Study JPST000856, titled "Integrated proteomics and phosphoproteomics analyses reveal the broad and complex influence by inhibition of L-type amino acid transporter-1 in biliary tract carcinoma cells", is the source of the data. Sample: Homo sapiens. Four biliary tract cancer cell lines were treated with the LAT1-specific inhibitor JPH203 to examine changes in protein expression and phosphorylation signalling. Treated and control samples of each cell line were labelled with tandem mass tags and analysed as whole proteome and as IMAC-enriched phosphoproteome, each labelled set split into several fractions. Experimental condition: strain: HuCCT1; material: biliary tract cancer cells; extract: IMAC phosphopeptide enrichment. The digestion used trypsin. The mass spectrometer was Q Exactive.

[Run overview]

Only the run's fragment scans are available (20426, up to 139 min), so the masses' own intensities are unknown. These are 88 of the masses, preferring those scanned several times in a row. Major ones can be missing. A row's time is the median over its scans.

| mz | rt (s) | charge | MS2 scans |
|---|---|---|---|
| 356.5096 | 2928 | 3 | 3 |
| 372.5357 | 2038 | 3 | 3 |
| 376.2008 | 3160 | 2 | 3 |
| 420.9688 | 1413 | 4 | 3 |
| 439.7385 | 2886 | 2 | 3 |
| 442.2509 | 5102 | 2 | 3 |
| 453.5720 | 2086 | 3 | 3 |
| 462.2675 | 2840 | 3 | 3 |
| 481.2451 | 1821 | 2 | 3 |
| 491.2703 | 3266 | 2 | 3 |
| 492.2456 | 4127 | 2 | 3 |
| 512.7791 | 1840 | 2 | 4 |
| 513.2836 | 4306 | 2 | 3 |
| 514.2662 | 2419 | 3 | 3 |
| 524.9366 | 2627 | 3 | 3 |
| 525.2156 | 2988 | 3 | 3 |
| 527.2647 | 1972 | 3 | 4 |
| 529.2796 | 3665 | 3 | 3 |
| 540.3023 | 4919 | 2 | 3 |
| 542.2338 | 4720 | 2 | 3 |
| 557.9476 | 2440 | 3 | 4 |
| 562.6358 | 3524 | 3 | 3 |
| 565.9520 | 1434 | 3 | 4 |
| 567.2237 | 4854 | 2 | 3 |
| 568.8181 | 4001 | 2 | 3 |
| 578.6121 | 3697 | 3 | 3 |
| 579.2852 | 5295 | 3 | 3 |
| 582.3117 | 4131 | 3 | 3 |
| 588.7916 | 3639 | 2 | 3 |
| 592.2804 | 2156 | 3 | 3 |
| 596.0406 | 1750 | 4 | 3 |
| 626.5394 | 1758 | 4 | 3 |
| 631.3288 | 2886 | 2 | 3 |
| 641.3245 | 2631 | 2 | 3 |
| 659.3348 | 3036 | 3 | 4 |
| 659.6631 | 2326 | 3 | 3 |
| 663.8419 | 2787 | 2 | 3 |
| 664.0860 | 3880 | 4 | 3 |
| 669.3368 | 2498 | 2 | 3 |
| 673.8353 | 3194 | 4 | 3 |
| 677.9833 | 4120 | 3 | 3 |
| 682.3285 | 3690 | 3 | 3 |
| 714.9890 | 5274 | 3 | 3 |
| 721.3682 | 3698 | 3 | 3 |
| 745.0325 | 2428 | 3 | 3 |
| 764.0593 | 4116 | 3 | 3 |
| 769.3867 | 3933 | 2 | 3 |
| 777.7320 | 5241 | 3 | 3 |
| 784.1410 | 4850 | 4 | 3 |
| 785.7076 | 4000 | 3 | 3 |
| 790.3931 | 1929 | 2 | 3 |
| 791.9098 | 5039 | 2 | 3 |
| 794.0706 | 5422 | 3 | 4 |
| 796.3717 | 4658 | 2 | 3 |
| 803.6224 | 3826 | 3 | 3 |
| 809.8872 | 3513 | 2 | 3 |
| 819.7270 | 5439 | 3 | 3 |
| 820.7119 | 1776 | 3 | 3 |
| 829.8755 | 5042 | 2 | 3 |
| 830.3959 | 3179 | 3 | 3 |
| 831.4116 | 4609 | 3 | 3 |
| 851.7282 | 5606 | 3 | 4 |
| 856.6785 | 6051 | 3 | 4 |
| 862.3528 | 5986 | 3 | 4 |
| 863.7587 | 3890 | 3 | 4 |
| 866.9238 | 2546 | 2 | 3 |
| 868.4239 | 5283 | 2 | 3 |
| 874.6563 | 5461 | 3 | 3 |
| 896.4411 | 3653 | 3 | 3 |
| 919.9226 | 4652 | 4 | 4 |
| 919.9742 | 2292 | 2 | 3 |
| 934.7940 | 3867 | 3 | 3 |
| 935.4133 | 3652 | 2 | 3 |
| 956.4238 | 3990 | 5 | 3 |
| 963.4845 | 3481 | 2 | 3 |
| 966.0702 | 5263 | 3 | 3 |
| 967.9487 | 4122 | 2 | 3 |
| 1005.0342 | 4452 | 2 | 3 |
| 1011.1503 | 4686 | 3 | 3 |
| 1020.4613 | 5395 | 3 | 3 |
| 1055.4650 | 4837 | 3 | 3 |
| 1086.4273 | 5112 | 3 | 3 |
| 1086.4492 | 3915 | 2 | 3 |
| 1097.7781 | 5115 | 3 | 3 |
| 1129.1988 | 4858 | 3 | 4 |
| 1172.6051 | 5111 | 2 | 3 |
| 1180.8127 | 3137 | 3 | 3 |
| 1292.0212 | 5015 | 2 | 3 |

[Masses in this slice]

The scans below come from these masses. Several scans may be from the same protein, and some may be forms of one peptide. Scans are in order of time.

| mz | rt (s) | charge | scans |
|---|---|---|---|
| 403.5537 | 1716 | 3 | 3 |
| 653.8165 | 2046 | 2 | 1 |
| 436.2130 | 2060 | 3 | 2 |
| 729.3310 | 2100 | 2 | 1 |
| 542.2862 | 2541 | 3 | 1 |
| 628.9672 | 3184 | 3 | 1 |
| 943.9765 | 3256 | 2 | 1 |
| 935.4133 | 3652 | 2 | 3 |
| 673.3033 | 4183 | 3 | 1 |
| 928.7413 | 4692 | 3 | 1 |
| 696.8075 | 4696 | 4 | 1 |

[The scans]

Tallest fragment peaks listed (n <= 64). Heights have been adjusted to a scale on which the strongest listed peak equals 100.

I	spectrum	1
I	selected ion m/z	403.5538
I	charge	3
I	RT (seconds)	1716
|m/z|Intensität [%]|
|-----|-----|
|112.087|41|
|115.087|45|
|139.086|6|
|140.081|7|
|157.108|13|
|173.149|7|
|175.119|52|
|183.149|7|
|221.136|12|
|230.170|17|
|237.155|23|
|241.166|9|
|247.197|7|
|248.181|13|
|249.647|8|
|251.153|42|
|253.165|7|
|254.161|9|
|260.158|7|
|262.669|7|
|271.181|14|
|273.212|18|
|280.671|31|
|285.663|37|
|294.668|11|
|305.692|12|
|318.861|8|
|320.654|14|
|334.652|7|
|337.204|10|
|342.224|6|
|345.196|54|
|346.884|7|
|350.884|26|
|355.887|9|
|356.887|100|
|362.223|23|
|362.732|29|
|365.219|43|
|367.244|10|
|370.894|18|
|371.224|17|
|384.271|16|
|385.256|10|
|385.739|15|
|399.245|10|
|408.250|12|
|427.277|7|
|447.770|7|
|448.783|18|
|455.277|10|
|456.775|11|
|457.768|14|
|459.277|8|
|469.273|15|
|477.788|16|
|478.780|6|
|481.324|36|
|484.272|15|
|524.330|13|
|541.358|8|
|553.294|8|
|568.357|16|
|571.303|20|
Fragment ions: 112.087 is Imm-R-17 | 157.108 is y1-18 | 175.119 is y1 | 230.170 is tag ion | 251.153 is b2(2+) | 262.669 is y4-17(2+) | 271.181 is y4(2+) | 285.663 is b3-98(2+) | 305.692 is y5-98(2+) | 334.652 is b3(2+) | 345.196 is b1 | 367.244 is internal PLR | 370.894 is precursor-98(3+) | 427.277 is y3-17 | 484.272 is b2-17 | 524.330 is y4-17 | 541.358 is y4
Candidates, best first: {"[TMT6plex]-DRS[Phospho]PLRR": "90%"}
Source protein: RNA-binding protein 14 (RBM14, Q96PK6) (or a close relative)

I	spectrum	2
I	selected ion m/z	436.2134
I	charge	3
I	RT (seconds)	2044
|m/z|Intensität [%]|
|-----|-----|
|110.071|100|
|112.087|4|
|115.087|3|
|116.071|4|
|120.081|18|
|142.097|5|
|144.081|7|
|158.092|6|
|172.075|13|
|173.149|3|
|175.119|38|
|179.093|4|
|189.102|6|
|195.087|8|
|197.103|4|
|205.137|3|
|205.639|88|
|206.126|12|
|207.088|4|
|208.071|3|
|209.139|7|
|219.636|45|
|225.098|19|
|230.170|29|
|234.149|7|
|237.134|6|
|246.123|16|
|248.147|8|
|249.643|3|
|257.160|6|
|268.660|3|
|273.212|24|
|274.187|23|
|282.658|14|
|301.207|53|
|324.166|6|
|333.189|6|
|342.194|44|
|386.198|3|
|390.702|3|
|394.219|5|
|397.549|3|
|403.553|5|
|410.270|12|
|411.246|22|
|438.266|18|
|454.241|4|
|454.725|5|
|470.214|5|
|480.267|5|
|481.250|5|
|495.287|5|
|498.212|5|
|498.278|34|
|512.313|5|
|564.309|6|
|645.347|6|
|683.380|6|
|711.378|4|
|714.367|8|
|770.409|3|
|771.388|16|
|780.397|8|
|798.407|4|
Fragment ions: 110.071 is Imm-H | 112.087 is Imm-R-17 | 120.081 is Imm-F | 158.092 is y1-17 | 175.119 is y1 | 195.087 is internal HG | 197.103 is internal SH-28 | 206.126 is y3(2+) | 207.088 is internal SH-18 | 209.139 is internal HV-28 | 219.636 is b2(2+) | 225.098 is internal SH | 230.170 is tag ion | 237.134 is internal HV | 248.147 is b3(2+) | 249.643 is y4(2+) | 257.160 is y2-17 | 273.212 is a1 | 274.187 is y2 | 282.658 is b4-98(2+) | 301.207 is b1 | 324.166 is internal SHV | 386.198 is y7-98(2+) | 394.219 is y3-17 | 403.553 is precursor-98(3+) | 410.270 is a2 | 411.246 is y3 | 438.266 is b2 | 454.725 is y8-98(2+) | 480.267 is y4-18 | 481.250 is y4-17 | 495.287 is b3 | 498.278 is y4 | 564.309 is b4-98 | 645.347 is y5 | 711.378 is b5-98 | 714.367 is y6-98 | 771.388 is y7-98 | 798.407 is b6-98
Candidates, best first: {"[TMT6plex]-AHGS[Phospho]FSHVR": "99%"}
Source protein: EH domain-binding protein 1-like protein 1 (EHBP1L1, Q8N3D4)

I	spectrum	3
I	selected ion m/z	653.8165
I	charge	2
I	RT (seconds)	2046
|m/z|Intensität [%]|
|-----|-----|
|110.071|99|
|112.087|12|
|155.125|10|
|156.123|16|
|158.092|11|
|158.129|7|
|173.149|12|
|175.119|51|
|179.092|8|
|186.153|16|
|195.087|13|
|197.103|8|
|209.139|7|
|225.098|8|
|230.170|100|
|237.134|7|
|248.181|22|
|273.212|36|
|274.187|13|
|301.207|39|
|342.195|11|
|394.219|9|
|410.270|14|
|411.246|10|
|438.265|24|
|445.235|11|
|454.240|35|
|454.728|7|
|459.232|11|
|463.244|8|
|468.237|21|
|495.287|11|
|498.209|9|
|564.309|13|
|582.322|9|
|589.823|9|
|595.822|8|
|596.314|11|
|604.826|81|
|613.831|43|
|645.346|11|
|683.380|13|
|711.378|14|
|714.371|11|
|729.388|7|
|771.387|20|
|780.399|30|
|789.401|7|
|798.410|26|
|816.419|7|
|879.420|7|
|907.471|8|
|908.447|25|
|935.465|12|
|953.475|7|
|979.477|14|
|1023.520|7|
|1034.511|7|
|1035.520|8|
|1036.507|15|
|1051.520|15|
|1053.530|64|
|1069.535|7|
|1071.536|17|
Same neutral mass as scan 2, in a different charge state and at about the same time. A modification may sit on another residue here, which would move the fragments between the two sites. The peaks in common include scan 2's b1, b2, b3, y1, y2 and y3.
Fragment ions: 110.071 is Imm-H | 112.087 is Imm-R-17 | 158.092 is y1-17 | 175.119 is y1 | 195.087 is internal HG | 209.139 is internal HV-28 | 230.170 is tag ion | 237.134 is internal HV | 273.212 is a1 | 274.187 is y2 | 301.207 is b1 | 394.219 is y3-17 | 410.270 is a2 | 411.246 is y3 | 438.265 is b2 | 454.728 is y8-98(2+) | 468.237 is b7-98(2+) | 495.287 is b3 | 564.309 is b4-18 | 582.322 is b4 | 604.826 is precursor-98(2+) | 711.378 is b5-18 | 714.371 is y6-98 | 729.388 is b5 | 771.387 is y7-98 | 798.410 is b6-98 | 908.447 is y8-98 | 935.465 is b7-98
Candidates, best first: {"[TMT6plex]-AHGSFS[Phospho]HVR": "70%", "[TMT6plex]-AHGS[Phospho]FSHVR": "30%"}
Source protein: EH domain-binding protein 1-like protein 1 (EHBP1L1, Q8N3D4)

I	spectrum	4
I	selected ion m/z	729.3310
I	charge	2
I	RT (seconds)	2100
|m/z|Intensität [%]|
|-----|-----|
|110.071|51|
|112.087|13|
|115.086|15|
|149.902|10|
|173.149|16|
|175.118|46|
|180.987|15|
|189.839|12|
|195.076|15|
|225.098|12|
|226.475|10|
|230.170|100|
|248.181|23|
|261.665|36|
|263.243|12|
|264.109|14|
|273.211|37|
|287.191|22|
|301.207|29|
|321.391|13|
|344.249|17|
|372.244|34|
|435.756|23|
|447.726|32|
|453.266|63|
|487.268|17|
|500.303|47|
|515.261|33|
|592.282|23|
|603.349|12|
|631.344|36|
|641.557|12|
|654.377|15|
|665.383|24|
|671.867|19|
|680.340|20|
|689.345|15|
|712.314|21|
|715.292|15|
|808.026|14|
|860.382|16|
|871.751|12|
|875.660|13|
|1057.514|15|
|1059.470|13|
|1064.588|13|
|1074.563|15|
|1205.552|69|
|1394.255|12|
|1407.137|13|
Fragment ions: 110.071 is Imm-H | 112.087 is Imm-R-17 | 175.118 is y1 | 230.170 is tag ion | 273.211 is a1 | 301.207 is b1 | 344.249 is a2 | 372.244 is b2 | 447.726 is b7-98(2+) | 500.303 is b3 | 592.282 is y5-98 | 603.349 is a4 | 631.344 is b4 | 680.340 is precursor-98(2+) | 860.382 is y7-98 | 1057.514 is b8-98 | 1059.470 is y9-98
Candidates, best first: {"[TMT6plex]-AAQMHS[Phospho]GYQR": "99%"}
Source protein: RNA-binding protein 14 (RBM14, Q96PK6)

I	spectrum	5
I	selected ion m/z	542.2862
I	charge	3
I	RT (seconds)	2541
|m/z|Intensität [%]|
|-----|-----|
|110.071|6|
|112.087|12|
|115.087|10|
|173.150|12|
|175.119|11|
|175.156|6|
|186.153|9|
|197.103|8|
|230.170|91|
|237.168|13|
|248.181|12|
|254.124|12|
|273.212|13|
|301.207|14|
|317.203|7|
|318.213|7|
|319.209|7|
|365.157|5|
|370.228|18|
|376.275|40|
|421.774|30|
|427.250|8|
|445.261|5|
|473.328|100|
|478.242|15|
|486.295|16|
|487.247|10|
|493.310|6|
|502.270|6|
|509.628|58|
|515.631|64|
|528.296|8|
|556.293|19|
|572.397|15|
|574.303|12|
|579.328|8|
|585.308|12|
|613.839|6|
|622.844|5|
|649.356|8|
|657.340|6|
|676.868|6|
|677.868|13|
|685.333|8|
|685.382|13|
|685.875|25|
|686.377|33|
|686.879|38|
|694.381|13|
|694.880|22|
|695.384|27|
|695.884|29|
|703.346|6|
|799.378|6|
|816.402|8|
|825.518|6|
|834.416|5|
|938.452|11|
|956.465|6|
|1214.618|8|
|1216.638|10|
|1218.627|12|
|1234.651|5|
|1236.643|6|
Fragment ions: 112.087 is Imm-R-17 | 230.170 is tag ion | 237.168 is y2(2+) | 273.212 is a1 | 301.207 is b1 | 370.228 is b2-98 | 376.275 is y1 | 421.774 is y6(2+) | 427.250 is b3-98 | 473.328 is y2 | 478.242 is b8-98(2+) | 486.295 is y7(2+) | 509.628 is precursor-98(3+) | 556.293 is b4-98 | 572.397 is y3 | 579.328 is y9(2+) | 613.839 is y10-98(2+) | 685.333 is b5-98 | 799.378 is b7-98 | 825.518 is y6-17
Candidates, best first: {"[TMT6plex]-AS[Phospho]GEEGGRVPK[TMT6plex]": "99%"}
Source protein: General transcription factor IIF subunit 1 (GTF2F1, P35269)

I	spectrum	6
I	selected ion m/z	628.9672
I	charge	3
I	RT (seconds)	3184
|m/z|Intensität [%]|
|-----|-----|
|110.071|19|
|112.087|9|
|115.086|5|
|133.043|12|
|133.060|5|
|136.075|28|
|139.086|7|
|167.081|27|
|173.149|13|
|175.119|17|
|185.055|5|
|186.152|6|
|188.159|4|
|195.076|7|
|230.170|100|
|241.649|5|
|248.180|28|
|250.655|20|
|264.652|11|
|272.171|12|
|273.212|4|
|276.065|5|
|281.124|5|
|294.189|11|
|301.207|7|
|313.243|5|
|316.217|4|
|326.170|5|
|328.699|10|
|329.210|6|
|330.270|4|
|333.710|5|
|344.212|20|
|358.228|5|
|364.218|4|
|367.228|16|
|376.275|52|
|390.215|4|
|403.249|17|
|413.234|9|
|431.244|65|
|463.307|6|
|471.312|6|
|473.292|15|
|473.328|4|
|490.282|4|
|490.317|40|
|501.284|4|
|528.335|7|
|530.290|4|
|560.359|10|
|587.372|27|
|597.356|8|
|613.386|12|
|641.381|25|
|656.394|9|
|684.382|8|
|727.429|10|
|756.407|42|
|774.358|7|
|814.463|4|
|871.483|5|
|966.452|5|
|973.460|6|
Fragment ions: 133.043 is Imm-C(cam) | 230.170 is tag ion | 276.065 is internal DC[Carbamidomethyl] | 294.189 is y3(2+) | 316.217 is a1 | 326.170 is internal PLD | 328.699 is y4-98(2+) | 344.212 is b1 | 364.218 is y5-98(2+) | 376.275 is y1 | 403.249 is a2 | 413.234 is b2-18 | 431.244 is b2 | 473.292 is y2-17 | 490.317 is y2 | 587.372 is y3 | 613.386 is a4 | 641.381 is b4 | 656.394 is y4-98 | 727.429 is y5-98 | 756.407 is b5 | 814.463 is y6-98 | 871.483 is y7-98 | 973.460 is b7
Candidates, best first: {"[TMT6plex]-NSPLDC[Carbamidomethyl]GSAS[Phospho]PNK[TMT6plex]": "99%"}
Source protein: Ankyrin repeat domain-containing protein 17 (ANKRD17, O75179)

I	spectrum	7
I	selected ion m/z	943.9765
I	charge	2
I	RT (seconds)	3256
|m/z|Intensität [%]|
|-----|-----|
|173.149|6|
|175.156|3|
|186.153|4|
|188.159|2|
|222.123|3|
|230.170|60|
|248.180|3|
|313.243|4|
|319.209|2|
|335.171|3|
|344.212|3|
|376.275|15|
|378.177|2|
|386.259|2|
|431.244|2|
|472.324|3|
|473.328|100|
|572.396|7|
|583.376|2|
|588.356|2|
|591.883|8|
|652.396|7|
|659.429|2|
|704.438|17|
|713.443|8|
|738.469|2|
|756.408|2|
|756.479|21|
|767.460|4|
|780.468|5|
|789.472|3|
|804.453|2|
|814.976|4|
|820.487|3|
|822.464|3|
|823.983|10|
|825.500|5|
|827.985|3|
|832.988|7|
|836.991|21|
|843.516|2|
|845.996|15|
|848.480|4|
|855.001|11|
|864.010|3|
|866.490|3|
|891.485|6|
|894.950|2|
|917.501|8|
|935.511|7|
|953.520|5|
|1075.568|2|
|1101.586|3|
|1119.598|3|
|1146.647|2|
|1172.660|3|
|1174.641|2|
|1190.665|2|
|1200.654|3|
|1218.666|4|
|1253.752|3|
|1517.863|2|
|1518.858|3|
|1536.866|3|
Fragment ions: 230.170 is tag ion | 376.275 is y1 | 473.328 is y2 | 572.396 is y3 | 583.376 is internal PQK[TMT6plex] | 591.883 is y7-98(2+) | 659.429 is y4 | 704.438 is y9-98(2+) | 738.469 is y5-18 | 756.479 is y5 | 825.500 is y6-98 | 866.490 is b6-98
Candidates, best first: {"[Acetyl]-ATS[Phospho]PQK[TMT6plex]S[Phospho]PSVPK[TMT6plex]": "70%", "[Acetyl]-AT[Phospho]SPQK[TMT6plex]S[Phospho]PSVPK[TMT6plex]": "30%"}
Source protein: Alpha-parvin (PARVA, Q9NVD7)

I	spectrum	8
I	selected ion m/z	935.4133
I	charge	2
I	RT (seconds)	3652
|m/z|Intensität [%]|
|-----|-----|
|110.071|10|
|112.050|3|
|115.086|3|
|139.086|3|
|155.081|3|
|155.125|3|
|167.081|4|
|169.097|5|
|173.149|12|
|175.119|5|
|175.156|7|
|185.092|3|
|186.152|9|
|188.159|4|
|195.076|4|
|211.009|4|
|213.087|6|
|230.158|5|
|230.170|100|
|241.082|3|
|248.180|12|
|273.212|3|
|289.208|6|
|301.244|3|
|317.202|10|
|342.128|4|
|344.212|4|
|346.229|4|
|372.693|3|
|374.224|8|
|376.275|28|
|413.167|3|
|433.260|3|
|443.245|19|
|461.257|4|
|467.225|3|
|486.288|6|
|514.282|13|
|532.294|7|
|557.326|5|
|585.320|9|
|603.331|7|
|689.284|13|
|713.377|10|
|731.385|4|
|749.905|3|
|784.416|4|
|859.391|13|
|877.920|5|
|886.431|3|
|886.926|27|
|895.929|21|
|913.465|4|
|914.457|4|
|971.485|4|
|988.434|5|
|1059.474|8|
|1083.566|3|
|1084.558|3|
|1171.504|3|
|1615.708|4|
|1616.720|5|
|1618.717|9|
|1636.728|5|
Fragment ions: 175.119 is y1 | 230.170 is tag ion | 289.208 is a1 | 317.202 is b1 | 433.260 is a3 | 461.257 is b3 | 514.282 is b4-18 | 532.294 is b4 | 585.320 is b5-18 | 603.331 is b5 | 886.431 is precursor-98(2+)
Candidates, best first: {"[TMT6plex]-SSGAAPT[Phospho]Y[Phospho]FRPNGR": "70%"}
Source protein: 85/88 kDa calcium-independent phospholipase A2 (PLA2G6, O60733), if the peptide is right

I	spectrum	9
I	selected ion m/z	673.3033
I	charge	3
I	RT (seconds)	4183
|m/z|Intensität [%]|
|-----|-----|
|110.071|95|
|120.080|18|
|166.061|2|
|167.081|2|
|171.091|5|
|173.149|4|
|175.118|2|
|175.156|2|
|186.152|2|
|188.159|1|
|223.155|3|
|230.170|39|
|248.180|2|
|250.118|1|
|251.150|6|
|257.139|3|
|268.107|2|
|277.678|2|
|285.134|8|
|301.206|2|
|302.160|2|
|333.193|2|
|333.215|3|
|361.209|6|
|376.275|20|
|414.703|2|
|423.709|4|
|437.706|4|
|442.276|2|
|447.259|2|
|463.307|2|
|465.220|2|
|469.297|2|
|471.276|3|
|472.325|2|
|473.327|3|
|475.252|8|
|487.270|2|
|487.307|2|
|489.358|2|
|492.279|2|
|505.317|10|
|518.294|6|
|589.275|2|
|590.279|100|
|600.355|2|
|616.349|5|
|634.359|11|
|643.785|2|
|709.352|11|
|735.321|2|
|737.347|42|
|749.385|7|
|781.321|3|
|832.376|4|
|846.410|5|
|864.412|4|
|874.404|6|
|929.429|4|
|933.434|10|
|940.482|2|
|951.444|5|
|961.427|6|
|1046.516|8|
Fragment ions: 110.071 is Imm-H | 120.080 is Imm-F | 223.155 is internal HI-28 | 230.170 is tag ion | 251.150 is internal HI | 257.139 is internal FH-28 | 285.134 is internal FH | 333.215 is a1 | 361.209 is b1 | 376.275 is y1 | 423.709 is y5-18(2+) | 437.706 is b5(2+) | 447.259 is a2 | 475.252 is b2 | 487.307 is y2-18 | 505.317 is y2 | 590.279 is b3 | 616.349 is y3-18 | 634.359 is y3 | 643.785 is b9-98(2+) | 709.352 is a4 | 737.347 is b4 | 749.385 is y4 | 846.410 is y5-18 | 864.412 is y5 | 874.404 is b5 | 933.434 is y6-98 | 1046.516 is y7-98
Candidates, best first: {"[TMT6plex]-MNDFHIS[Phospho]DDEEK[TMT6plex]": "99%"}
Source protein: Microtubule-associated protein 9 (MAP9, Q49MG5)

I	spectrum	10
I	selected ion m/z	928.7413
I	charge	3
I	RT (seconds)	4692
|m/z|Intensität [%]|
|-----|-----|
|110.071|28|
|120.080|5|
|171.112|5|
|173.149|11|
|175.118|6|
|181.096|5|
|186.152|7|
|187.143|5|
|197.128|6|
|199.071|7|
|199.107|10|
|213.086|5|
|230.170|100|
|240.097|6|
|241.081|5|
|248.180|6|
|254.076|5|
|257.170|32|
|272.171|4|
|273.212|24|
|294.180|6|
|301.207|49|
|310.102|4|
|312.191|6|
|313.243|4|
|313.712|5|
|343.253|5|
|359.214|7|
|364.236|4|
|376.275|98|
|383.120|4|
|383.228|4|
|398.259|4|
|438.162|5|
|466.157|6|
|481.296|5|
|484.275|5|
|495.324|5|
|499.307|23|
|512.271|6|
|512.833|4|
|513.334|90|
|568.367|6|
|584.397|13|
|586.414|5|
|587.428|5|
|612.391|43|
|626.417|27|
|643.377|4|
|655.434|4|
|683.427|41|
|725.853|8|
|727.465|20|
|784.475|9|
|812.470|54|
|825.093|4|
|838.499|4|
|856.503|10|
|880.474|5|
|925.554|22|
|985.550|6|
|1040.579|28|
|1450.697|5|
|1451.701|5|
Fragment ions: 110.071 is Imm-H | 171.112 is internal PT-28 | 181.096 is internal PT-18 | 199.107 is internal PT | 230.170 is tag ion | 257.170 is y2(2+) | 273.212 is a1 | 294.180 is internal PTL-18 | 301.207 is b1 | 312.191 is internal PTL | 313.712 is y3(2+) | 364.236 is y4(2+) | 376.275 is y1 | 383.228 is internal PTLA | 398.259 is b2 | 481.296 is b3-18 | 484.275 is y6-18(2+) | 495.324 is y2-18 | 499.307 is b3 | 512.271 is internal PTLAE | 513.334 is y2 | 584.397 is a4 | 612.391 is b4 | 626.417 is y3 | 655.434 is a5 | 683.427 is b5 | 727.465 is y4 | 784.475 is a6 | 812.470 is b6 | 838.499 is y5-18 | 856.503 is y5 | 925.554 is b7 | 985.550 is y6 | 1040.579 is b8
Candidates, best first: {"[TMT6plex]-APTLAELDS[Phospho]S[Phospho]ES[Phospho]EEETLHK[TMT6plex]": "95%"}
Source protein: Protein spire homolog 1 (SPIRE1, Q08AE8)

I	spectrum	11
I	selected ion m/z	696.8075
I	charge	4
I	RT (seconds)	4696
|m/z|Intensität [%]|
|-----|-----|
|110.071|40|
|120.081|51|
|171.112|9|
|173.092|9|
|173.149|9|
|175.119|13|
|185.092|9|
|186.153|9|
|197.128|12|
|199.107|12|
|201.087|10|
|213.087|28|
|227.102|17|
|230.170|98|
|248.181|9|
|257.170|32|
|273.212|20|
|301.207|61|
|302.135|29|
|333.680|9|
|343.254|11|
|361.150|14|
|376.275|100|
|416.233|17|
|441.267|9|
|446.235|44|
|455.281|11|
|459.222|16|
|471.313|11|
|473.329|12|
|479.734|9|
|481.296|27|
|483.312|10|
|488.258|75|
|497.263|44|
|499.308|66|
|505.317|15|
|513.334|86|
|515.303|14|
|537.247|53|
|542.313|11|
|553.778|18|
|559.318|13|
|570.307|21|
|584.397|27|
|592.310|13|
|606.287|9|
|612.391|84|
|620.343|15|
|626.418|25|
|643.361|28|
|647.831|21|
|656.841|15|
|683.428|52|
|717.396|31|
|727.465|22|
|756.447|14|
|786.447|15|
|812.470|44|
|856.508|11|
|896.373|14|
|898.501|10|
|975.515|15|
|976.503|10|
The same neutral mass as scan 10, in a different charge state and at about the same time. The peaks in common include scan 10's b5, b6, y1, y2, y2(2+), y3, y4 and y5.
Fragment ions: 110.071 is Imm-H | 171.112 is internal PT-28 | 173.092 is internal AE-28 | 199.107 is internal PT | 201.087 is internal AE | 230.170 is tag ion | 257.170 is y2(2+) | 273.212 is a1 | 301.207 is b1 | 376.275 is y1 | 471.313 is a3 | 481.296 is b3-18 | 499.308 is b3 | 513.334 is y2 | 584.397 is a4 | 592.310 is y8-98(2+) | 612.391 is b4 | 626.418 is y3 | 683.428 is b5 | 727.465 is y4 | 812.470 is b6 | 856.508 is y5
Candidates, best first: {"[TMT6plex]-APTLAELDS[Phospho]S[Phospho]ES[Phospho]EEETLHK[TMT6plex]": "95%"}
Source protein: Protein spire homolog 1 (SPIRE1, Q08AE8)

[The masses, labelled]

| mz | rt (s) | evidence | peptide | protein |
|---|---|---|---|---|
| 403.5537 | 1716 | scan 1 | [TMT6plex]-DRS[Phospho]PLRR | RBM14 (or a close relative) |
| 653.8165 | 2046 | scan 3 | [TMT6plex]-AHGSFS[Phospho]HVR (site uncertain) | EHBP1L1 |
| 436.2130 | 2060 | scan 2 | [TMT6plex]-AHGS[Phospho]FSHVR | EHBP1L1 |
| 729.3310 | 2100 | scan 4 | [TMT6plex]-AAQMHS[Phospho]GYQR | RBM14 |
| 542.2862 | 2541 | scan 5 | [TMT6plex]-AS[Phospho]GEEGGRVPK[TMT6plex] | GTF2F1 |
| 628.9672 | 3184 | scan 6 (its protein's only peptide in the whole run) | [TMT6plex]-NSPLDC[Carbamidomethyl]GSAS[Phospho]PNK[TMT6plex] | ANKRD17 (rests on one peptide) |
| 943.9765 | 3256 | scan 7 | [Acetyl]-ATS[Phospho]PQK[TMT6plex]S[Phospho]PSVPK[TMT6plex] (site uncertain) | PARVA |
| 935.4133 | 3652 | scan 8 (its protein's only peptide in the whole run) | [TMT6plex]-SSGAAPT[Phospho]Y[Phospho]FRPNGR (uncertain) | PLA2G6, if the peptide is right (rests on one peptide) |
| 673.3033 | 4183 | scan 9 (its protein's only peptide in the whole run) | [TMT6plex]-MNDFHIS[Phospho]DDEEK[TMT6plex] | MAP9 (rests on one peptide) |
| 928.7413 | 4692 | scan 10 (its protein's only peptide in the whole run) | [TMT6plex]-APTLAELDS[Phospho]S[Phospho]ES[Phospho]EEETLHK[TMT6plex] | SPIRE1 (rests on one peptide) |
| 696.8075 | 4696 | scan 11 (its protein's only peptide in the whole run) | [TMT6plex]-APTLAELDS[Phospho]S[Phospho]ES[Phospho]EEETLHK[TMT6plex] | SPIRE1 (rests on one peptide) |

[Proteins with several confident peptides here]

- Scans 1 and 4: 2 peptides of RNA-binding protein 14 (RBM14, Q96PK6). These scans cover residues 213-219 and 658-667 of its 669 residues. 1 of the peptides could also come from a close relative.